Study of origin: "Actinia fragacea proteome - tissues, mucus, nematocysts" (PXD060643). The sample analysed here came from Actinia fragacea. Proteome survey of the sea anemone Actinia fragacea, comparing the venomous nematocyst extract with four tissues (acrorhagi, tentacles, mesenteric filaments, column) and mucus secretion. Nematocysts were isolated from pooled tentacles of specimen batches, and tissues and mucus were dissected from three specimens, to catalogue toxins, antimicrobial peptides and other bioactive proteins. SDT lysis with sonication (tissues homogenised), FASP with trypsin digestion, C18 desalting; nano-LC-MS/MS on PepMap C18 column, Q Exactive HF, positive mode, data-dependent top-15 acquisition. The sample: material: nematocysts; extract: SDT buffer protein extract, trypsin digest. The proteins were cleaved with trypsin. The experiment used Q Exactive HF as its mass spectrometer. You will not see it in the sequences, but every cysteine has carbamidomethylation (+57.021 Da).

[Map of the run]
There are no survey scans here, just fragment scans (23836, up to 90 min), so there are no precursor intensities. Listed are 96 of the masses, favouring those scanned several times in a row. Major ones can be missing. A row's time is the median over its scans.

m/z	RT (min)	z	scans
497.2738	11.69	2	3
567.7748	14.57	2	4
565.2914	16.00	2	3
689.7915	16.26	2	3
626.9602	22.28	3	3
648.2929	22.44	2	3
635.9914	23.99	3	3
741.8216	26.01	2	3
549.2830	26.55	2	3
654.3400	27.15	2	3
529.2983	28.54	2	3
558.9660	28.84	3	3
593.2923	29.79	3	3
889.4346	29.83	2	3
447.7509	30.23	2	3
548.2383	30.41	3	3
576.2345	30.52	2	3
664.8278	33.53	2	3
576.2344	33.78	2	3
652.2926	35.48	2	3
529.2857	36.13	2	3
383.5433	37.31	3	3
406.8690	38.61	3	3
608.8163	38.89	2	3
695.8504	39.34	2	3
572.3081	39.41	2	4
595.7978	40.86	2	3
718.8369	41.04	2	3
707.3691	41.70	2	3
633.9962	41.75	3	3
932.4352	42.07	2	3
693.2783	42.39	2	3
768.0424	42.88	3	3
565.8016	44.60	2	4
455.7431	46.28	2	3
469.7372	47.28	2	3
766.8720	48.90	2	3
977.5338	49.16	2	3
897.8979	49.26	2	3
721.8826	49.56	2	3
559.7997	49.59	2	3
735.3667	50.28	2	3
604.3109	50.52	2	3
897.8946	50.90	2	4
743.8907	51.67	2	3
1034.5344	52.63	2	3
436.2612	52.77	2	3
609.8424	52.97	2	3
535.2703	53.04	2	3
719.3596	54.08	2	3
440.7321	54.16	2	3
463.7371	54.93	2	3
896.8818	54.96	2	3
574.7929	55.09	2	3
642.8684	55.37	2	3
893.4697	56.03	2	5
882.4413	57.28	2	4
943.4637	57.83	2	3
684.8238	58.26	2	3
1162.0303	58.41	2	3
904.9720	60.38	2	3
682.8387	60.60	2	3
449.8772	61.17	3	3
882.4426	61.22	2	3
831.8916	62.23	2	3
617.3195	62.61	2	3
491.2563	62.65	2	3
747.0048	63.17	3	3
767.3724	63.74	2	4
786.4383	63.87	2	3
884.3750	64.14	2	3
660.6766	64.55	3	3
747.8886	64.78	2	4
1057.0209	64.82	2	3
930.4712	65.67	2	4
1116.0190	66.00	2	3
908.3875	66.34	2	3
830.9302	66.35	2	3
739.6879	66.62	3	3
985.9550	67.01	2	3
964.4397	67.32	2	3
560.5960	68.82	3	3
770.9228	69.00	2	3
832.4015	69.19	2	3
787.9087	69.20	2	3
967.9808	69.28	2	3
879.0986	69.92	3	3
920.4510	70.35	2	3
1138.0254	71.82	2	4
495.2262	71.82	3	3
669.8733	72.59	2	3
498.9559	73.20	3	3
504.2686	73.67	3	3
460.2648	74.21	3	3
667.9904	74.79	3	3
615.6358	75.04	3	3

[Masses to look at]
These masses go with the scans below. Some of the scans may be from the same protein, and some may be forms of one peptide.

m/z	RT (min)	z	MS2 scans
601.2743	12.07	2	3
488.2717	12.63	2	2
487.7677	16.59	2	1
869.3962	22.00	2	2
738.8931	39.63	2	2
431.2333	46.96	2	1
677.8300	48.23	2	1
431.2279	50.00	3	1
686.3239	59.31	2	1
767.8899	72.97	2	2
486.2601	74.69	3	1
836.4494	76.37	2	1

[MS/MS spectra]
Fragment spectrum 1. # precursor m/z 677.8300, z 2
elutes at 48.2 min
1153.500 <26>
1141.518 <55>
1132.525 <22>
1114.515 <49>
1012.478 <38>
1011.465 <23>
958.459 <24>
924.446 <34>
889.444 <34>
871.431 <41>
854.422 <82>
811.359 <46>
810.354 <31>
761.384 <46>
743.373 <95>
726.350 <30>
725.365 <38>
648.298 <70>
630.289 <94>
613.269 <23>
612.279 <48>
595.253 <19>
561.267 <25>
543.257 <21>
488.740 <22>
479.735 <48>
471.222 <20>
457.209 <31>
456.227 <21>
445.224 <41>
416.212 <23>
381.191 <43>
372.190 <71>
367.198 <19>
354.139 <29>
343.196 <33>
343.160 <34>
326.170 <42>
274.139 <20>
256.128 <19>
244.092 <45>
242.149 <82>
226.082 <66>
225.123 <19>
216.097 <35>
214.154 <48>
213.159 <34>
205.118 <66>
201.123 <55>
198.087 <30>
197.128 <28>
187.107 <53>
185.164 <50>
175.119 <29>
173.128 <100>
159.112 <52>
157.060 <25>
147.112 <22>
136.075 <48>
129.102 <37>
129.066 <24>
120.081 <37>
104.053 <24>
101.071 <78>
Identified fragments: 205.118 = y_2 +VS, 242.149 = b_2 +QL, 343.196 = b_3 +T, 561.267 = b_5 +MS, 648.298 = b_6 +S, 761.384 = b_7 +I, 889.444 = b_8 +Q, 187.107 = y_2-18, 274.139 = y_3-18, 225.123 = b_2-17, 326.170 = b_3-17, 456.227 = b_4-18, 457.209 = b_4-17, 543.257 = b_5-18, 630.289 = b_6-18, 743.373 = b_7-18, 871.431 = b_8-18, 958.459 = b_9-18, 1132.525 = b_11-18, 101.071 = a_1, 214.154 = a_2, 416.212 = int SSIQ, 104.053 = imm. M
Candidates, best first:
  QLTMSSIQSSSVS (confidence 99%)

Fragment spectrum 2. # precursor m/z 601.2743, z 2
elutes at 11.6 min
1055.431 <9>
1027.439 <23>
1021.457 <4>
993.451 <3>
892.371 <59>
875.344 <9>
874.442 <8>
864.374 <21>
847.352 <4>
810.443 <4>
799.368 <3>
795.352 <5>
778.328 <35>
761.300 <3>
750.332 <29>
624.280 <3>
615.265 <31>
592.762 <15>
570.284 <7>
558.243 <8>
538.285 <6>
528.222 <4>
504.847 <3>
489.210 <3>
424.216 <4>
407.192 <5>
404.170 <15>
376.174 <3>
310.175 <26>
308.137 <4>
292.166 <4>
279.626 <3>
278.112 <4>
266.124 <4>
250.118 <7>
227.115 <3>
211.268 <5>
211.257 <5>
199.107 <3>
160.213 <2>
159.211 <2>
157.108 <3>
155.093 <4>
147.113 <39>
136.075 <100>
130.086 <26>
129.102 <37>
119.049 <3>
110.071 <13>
Identified fragments: nothing assigned
Candidates, best first: no confident match

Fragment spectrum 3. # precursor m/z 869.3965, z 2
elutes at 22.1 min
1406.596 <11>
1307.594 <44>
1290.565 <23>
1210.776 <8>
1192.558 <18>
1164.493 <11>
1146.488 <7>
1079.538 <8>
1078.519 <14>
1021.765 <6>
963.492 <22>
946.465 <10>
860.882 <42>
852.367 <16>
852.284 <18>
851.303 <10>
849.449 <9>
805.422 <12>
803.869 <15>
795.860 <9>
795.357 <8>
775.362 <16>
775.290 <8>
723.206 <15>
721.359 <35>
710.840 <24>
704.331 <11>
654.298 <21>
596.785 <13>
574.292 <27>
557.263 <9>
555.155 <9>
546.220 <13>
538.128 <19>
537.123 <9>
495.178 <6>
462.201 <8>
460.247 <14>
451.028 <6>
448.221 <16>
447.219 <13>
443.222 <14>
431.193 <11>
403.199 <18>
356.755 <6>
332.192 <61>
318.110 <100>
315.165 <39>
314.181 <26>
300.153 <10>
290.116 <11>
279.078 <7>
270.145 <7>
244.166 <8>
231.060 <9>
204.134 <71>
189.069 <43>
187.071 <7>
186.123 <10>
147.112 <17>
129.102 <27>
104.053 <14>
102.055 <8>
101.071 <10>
Identified fragments: 147.112 = y_1 +K, 204.134 = y_2 +G, 332.192 = y_3 +Q, 460.247 = y_4 +Q, 574.292 = y_5 +N, 721.359 = y_6 +F, 849.449 = y_7 +K, 963.492 = y_8 +N, 1078.519 = y_9 +D, 1192.558 = y_10 +N, 596.785 = y_10^2, 1307.594 = y_11 +D, 654.298 = y_11^2, 710.840 = y_12^2 +I, 775.362 = y_13^2 +E, 803.869 = y_14^2 +G, 189.069 = b_2 +MG, 318.110 = b_3 +E, 431.193 = b_4 +I, 546.220 = b_5 +D, 775.290 = b_7 +ND, 1164.493 = b_10 +NKF, 1406.596 = b_12 +NQ, 129.102 = y_1-18, 186.123 = y_2-18, 314.181 = y_3-18, 315.165 = y_3-17, 443.222 = y_4-17, 557.263 = y_5-17, 704.331 = y_6-17, 946.465 = y_8-17, 1290.565 = y_11-17, 795.357 = y_14-17^2, 1146.488 = b_10-18, 290.116 = a_3, 403.199 = a_4, 860.882 = precursor-17^2, 187.071 = int GE, 300.153 = int GEI, 101.071 = imm. Q, 102.055 = imm. E, 104.053 = imm. M, 795.860 = y_14-17^2 13C
Candidates, best first:
  MGEIDNDNKFNQQGK (confidence 99%)

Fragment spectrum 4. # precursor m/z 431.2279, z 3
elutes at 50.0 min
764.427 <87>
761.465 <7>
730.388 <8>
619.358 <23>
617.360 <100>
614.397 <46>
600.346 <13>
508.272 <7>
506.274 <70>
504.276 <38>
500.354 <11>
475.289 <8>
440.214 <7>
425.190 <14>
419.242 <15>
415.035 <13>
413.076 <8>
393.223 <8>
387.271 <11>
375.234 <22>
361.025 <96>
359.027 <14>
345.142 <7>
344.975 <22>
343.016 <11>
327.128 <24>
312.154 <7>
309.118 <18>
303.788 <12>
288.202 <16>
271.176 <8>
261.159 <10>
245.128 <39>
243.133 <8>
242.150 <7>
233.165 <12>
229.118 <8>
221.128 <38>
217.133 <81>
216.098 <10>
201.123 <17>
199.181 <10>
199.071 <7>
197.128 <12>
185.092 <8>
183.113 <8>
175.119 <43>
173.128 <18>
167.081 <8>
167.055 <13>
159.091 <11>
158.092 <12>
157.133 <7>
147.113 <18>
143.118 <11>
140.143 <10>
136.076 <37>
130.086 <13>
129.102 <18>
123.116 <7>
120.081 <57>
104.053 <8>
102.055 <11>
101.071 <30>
Identified fragments: 175.119 = y_1 +R, 288.202 = y_2 +L, 419.242 = y_3 +M, 506.274 = y_4 +S, 619.358 = y_5 +I, 345.142 = b_3 +ESQ, 158.092 = y_1-17, 271.176 = y_2-17, 245.128 = y_4-17^2, 730.388 = y_6-17, 199.071 = b_2-18, 327.128 = b_3-18, 440.214 = b_4-18, 102.055 = a_1, 101.071 = imm. Q, 104.053 = imm. M
Candidates, best first:
  ESQLSQISMLR (confidence 99%)
Looks chimeric with: TFNLVLR, 2+, precursor 431.76. Ions: 387.271 = y_3, 500.354 = y_4, 614.397 = y_5, 761.465 = y_6

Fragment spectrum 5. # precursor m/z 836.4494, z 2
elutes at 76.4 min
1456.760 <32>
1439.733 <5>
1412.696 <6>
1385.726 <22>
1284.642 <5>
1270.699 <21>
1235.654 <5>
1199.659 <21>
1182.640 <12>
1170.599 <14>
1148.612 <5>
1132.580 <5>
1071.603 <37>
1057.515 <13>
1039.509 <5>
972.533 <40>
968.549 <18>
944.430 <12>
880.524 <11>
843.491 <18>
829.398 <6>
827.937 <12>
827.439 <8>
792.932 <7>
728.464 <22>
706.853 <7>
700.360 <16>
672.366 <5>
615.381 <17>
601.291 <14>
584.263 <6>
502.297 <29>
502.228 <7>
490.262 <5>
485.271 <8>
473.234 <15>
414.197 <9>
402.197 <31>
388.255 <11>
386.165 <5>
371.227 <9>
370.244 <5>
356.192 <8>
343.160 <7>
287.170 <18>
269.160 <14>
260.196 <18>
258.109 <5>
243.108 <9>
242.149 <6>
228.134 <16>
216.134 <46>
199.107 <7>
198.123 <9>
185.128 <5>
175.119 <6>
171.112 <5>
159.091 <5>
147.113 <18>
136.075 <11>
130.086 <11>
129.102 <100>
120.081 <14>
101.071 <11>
Identified fragments: 147.113 = y_1 +K, 260.196 = y_2 +L, 388.255 = y_3 +Q, 502.297 = y_4 +N, 615.381 = y_5 +L, 728.464 = y_6 +L, 843.491 = y_7 +D, 972.533 = y_8 +E, 1071.603 = y_9 +V, 1199.659 = y_10 +Q, 1270.699 = y_11 +A, 1385.726 = y_12 +D, 1456.760 = y_13 +A, 792.932 = y_14^2 +K, 216.134 = b_2 +SK, 287.170 = b_3 +A, 402.197 = b_4 +D, 473.234 = b_5 +A, 601.291 = b_6 +Q, 700.360 = b_7 +V, 829.398 = b_8 +E, 944.430 = b_9 +D, 1057.515 = b_10 +L, 1170.599 = b_11 +L, 1284.642 = b_12 +N, 1412.696 = b_13 +Q, 706.853 = b_13^2, 129.102 = y_1-18, 130.086 = y_1-17, 370.244 = y_3-18, 371.227 = y_3-17, 485.271 = y_4-17, 1182.640 = y_10-17, 1439.733 = y_13-17, 198.123 = b_2-18, 199.107 = b_2-17, 269.160 = b_3-18, 584.263 = b_6-17, 1039.509 = b_10-18, 672.366 = a_7, 827.439 = precursor-18^2, 827.937 = precursor-17^2, 228.134 = int QV, 242.149 = int QL, 243.108 = int NQ, 258.109 = int ADA, 356.192 = int LNQ, 386.165 = int ADAQ, 414.197 = int DAQV, 101.071 = imm. Q
Candidates, best first:
  SKADAQVEDLLNQLK (confidence 99%)

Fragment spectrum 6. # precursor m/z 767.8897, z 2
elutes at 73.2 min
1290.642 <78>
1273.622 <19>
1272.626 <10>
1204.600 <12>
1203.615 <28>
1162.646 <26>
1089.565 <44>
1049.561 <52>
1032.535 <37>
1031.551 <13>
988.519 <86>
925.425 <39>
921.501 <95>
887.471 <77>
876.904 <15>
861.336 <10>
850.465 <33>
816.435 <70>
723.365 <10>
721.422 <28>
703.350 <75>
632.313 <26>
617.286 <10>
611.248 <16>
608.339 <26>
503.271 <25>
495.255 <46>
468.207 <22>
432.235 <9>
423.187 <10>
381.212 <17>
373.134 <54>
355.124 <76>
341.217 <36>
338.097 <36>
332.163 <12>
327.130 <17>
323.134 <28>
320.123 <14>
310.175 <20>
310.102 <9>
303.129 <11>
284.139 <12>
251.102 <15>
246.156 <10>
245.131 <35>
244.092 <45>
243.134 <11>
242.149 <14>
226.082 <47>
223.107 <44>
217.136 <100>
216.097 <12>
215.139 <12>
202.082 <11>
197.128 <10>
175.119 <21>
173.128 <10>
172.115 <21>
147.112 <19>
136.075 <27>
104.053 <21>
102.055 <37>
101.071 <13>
Identified fragments: 147.112 = y_1 +K, 310.175 = y_2 +Y, 381.212 = y_3 +A, 495.255 = y_4 +N, 608.339 = y_5 +L, 721.422 = y_6 +L, 850.465 = y_7 +E, 921.501 = y_8 +A, 1049.561 = y_9 +Q, 1162.646 = y_10 +L, 244.092 = b_2 +EN, 373.134 = b_3 +E, 1031.551 = y_9-18, 1032.535 = y_9-17, 226.082 = b_2-18, 355.124 = b_3-18, 468.207 = b_4-18, 102.055 = a_1, 216.097 = a_2, 341.217 = int LLN, 101.071 = imm. Q, 136.075 = imm. Y
Candidates, best first:
  ENELQAELLNAYK (confidence 99%)

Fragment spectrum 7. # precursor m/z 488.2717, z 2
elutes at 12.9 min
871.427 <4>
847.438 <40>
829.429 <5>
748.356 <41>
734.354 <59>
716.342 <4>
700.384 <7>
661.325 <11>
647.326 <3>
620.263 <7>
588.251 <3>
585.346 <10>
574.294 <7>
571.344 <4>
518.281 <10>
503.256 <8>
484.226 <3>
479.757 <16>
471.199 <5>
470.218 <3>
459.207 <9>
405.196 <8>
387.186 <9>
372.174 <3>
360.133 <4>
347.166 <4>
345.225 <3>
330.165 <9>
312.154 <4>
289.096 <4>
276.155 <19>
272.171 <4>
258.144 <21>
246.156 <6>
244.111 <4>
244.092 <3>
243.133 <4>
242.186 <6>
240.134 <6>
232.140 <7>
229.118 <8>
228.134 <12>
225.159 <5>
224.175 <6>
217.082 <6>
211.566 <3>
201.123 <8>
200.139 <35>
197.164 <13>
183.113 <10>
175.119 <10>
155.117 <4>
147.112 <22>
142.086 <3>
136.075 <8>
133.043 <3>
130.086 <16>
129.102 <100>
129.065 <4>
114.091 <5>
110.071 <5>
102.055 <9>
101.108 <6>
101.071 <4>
Identified fragments: 147.112 = y_1 +K, 276.155 = y_2 +E, 405.196 = y_3 +E, 518.281 = y_4 +I, 647.326 = y_5 +E, 734.354 = y_6 +S, 847.438 = y_7 +L, 242.186 = b_2 +KL, 571.344 = b_5 +SEI, 700.384 = b_6 +E, 829.429 = b_7 +E, 129.102 = y_1-18, 130.086 = y_1-17, 258.144 = y_2-18, 387.186 = y_3-18, 716.342 = y_6-18, 224.175 = b_2-18, 225.159 = b_2-17, 101.108 = a_1, 479.757 = precursor-17^2, 312.154 = int LSE-18, 330.165 = int LSE, 372.174 = int EIE, 459.207 = int SEIE, 102.055 = imm. E
Candidates, best first:
  KLSEIEEK (confidence 99%)

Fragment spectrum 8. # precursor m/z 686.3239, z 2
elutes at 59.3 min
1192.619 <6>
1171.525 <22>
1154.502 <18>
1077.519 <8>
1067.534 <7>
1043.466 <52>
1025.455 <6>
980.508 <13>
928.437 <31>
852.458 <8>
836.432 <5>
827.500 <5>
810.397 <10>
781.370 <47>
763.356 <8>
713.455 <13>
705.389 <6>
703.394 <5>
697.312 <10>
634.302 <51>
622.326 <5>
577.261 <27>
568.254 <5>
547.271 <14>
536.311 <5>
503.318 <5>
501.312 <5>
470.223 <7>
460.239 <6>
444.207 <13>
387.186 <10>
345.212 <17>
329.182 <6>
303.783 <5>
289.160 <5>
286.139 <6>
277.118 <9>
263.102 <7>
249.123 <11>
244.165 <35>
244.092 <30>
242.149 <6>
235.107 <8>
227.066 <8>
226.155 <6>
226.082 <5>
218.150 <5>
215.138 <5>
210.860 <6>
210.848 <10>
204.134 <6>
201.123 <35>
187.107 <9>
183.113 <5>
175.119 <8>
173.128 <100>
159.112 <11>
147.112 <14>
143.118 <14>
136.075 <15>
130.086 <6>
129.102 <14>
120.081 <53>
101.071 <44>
Identified fragments: 147.112 = y_1 +K, 244.165 = y_2 +P, 345.212 = y_3 +T, 460.239 = y_4 +D, 547.271 = y_5 +S, 634.302 = y_6 +S, 781.370 = y_7 +F, 928.437 = y_8 +F, 1043.466 = y_9 +D, 1171.525 = y_10 +Q, 201.123 = b_2 +SL, 329.182 = b_3 +Q, 444.207 = b_4 +D, 129.102 = y_1-18, 130.086 = y_1-17, 226.155 = y_2-18, 763.356 = y_7-18, 1025.455 = y_9-18, 1154.502 = y_10-17, 577.261 = y_10-18^2, 183.113 = b_2-18, 173.128 = a_2, 235.107 = int FS, 242.149 = int LQ, 244.092 = int QD, 263.102 = int DF, 101.071 = imm. Q, 120.081 = imm. F
Candidates, best first:
  SLQDFFSSDTPK (confidence 99%)

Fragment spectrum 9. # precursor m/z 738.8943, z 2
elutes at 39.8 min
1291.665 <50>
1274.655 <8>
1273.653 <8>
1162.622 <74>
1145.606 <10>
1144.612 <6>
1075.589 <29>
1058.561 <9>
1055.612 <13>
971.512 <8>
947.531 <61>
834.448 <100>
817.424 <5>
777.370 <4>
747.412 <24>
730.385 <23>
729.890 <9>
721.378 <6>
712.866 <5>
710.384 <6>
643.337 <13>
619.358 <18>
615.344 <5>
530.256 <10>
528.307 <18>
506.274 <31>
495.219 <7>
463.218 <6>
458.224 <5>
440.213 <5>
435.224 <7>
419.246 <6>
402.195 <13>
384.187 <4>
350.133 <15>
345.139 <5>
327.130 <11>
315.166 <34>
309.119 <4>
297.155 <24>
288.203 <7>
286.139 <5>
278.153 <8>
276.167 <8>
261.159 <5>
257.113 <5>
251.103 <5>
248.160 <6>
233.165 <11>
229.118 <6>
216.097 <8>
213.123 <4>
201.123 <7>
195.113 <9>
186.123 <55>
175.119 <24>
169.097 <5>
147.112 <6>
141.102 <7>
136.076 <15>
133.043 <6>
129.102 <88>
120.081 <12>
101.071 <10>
Compared with scan 4, this peptide measures about 185.11 Da heavier. The peaks in common include that scan's y_1, y_2, y_3, y_4 and y_5. Moved by the same mass: that scan's b_3 to 530.256 (b_5 here).
Identified fragments: 175.119 = y_1 +R, 288.203 = y_2 +L, 419.246 = y_3 +M, 506.274 = y_4 +S, 619.358 = y_5 +I, 747.412 = y_6 +Q, 834.448 = y_7 +S, 947.531 = y_8 +L, 1075.589 = y_9 +Q, 1162.622 = y_10 +S, 1291.665 = y_11 +E, 710.384 = y_12^2 +K, 186.123 = b_2 +GK, 315.166 = b_3 +E, 402.195 = b_4 +S, 530.256 = b_5 +Q, 643.337 = b_6 +L, 971.512 = b_9 +SQI, 817.424 = y_7-17, 1144.612 = y_10-18, 1145.606 = y_10-17, 1273.653 = y_11-18, 169.097 = b_2-17, 297.155 = b_3-18, 384.187 = b_4-18, 615.344 = a_6, 729.890 = precursor-18^2, 201.123 = int LS, 216.097 = int SQ, 327.130 = int ESQ-18, 345.139 = int ESQ, 458.224 = int ESQL, 101.071 = imm. Q, 1274.655 = y_11-18 13C
Candidates, best first:
  GKESQLSQISMLR (confidence 99%)

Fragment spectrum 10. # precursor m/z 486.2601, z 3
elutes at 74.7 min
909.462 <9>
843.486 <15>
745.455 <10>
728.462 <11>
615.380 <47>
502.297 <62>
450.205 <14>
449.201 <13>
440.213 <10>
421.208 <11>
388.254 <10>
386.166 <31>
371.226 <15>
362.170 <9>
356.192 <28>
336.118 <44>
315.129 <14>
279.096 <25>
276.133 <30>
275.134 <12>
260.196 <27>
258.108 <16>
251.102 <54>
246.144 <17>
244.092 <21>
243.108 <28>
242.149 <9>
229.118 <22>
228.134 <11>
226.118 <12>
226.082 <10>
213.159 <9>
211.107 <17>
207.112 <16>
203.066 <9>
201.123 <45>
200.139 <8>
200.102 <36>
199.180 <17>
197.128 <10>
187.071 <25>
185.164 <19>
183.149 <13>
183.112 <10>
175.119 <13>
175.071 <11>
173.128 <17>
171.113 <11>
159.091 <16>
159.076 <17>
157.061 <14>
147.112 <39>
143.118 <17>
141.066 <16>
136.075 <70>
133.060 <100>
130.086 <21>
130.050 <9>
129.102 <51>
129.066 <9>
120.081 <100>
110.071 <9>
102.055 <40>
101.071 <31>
Against scan 5, the neutral mass is about 215.13 Da lighter. The peaks in common include scan 5's y_1, y_2, y_3, y_4, y_5, y_6 and y_7. Shifted by that mass: scan 5's b_4 to 187.071 (b_2 here), b_5 to 258.108 (b_3 here), b_6 to 386.166 (b_4 here).
Identified fragments: 147.112 = y_1 +K, 260.196 = y_2 +L, 388.254 = y_3 +Q, 502.297 = y_4 +N, 615.380 = y_5 +L, 728.462 = y_6 +L, 843.486 = y_7 +D, 187.071 = b_2 +AD, 258.108 = b_3 +A, 386.166 = b_4 +Q, 129.102 = y_1-18, 130.086 = y_1-17, 371.226 = y_3-17, 159.076 = a_2, 315.129 = int DAQ, 356.192 = int LNQ, 101.071 = imm. Q, 102.055 = imm. E
Candidates, best first:
  ADAQVEDLLNQLK (confidence 99%)

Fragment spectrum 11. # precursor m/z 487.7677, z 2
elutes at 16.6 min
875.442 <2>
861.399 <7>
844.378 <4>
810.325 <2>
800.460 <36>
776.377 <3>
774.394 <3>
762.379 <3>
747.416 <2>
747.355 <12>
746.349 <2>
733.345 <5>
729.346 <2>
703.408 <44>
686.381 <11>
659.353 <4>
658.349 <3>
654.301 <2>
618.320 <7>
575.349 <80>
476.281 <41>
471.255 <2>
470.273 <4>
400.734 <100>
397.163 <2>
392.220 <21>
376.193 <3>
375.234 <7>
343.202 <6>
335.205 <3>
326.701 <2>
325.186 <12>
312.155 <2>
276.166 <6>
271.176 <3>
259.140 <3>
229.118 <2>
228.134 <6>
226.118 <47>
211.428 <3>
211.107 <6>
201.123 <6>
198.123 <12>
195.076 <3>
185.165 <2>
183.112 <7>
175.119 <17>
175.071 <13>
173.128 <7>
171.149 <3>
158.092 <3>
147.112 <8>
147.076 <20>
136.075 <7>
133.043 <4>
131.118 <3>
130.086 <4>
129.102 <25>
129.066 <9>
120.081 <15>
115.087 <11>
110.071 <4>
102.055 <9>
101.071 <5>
Identified fragments: 175.119 = y_1 +R, 276.166 = y_2 +T, 375.234 = y_3 +V, 476.281 = y_4 +T, 575.349 = y_5 +V, 703.408 = y_6 +Q, 800.460 = y_7 +P, 400.734 = y_7^2, 175.071 = b_2 +SS, 158.092 = y_1-17, 259.140 = y_2-17, 686.381 = y_6-17, 343.202 = y_6-18^2, 392.220 = y_7-17^2, 147.076 = a_2, 173.128 = int VT-28, 183.112 = int VT-18, 198.123 = int PQ-28, 201.123 = int VT, 226.118 = int PQ, 228.134 = int QV, 325.186 = int PQV, 101.071 = imm. Q
Candidates, best first:
  SSPQVTVTR (confidence 99%)

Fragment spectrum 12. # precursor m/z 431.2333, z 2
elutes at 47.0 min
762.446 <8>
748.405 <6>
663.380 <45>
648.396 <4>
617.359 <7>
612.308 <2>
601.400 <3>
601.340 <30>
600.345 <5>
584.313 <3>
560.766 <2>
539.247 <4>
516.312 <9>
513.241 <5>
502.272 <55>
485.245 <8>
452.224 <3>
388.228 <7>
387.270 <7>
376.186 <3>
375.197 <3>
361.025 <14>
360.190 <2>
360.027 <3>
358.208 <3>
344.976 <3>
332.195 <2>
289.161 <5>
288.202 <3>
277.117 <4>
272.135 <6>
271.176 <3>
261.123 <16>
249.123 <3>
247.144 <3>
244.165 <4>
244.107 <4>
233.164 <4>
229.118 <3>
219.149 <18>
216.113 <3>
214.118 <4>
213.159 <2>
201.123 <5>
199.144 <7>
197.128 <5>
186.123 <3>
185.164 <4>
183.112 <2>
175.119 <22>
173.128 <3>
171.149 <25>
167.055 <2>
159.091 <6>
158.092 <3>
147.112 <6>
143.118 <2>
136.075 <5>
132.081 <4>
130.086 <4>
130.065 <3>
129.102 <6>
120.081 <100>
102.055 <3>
Identified fragments: 175.119 = y_1 +R, 289.161 = y_2 +N, 388.228 = y_3 +V, 502.272 = y_4 +N, 601.340 = y_5 +V, 748.405 = y_6 +F, 261.123 = b_2 +[+42.0106]-AF, 360.190 = b_3 +V, 158.092 = y_1-17, 272.135 = y_2-17, 485.245 = y_4-17, 584.313 = y_5-17, 332.195 = a_3, 186.123 = int VN-28, 214.118 = int VN, 219.149 = int FV-28, 247.144 = int FV, 120.081 = imm. F
Candidates, best first:
  [+42.0106]-AFVNVNR (confidence 99%)

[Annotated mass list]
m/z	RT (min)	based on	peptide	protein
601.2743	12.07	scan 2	unlabelled	-
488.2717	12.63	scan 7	KLSEIEEK	Major antigen-like (A0A6P8ILG1)
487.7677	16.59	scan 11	SSPQVTVTR	Major antigen-like (A0A6P8ILG1)
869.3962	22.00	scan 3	MGEIDNDNKFNQQGK	Major antigen-like (A0A6P8ILG1)
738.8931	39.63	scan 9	GKESQLSQISMLR	Major antigen-like (A0A6P8ILG1)
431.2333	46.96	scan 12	[+42.0106]-AFVNVNR	Eukaryotic translation initiation factor 5 (A0A6P8HRS7)
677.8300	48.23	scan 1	QLTMSSIQSSSVS	Major antigen-like (A0A6P8ILG1)
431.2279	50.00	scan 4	ESQLSQISMLR	Major antigen-like (A0A6P8ILG1)
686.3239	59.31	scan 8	SLQDFFSSDTPK	Major antigen-like (A0A6P8ILG1)
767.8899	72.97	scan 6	ENELQAELLNAYK	Major antigen-like (A0A6P8ILG1)
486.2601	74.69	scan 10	ADAQVEDLLNQLK	Major antigen-like (A0A6P8ILG1)
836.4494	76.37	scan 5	SKADAQVEDLLNQLK	Major antigen-like (A0A6P8ILG1)

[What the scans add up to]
- Scans 1, 3, 4, 5, 6, 7, 8, 9, 10 and 11: 10 peptides of Major antigen-like (LOC116302485, A0A6P8ILG1, Actinia tenebrosa). These scans cover residues 2555-2567, 2610-2617, 2639-2653, 2680-2707, 2726-2738, 2742-2750 and 2791-2802 of its 2835 residues.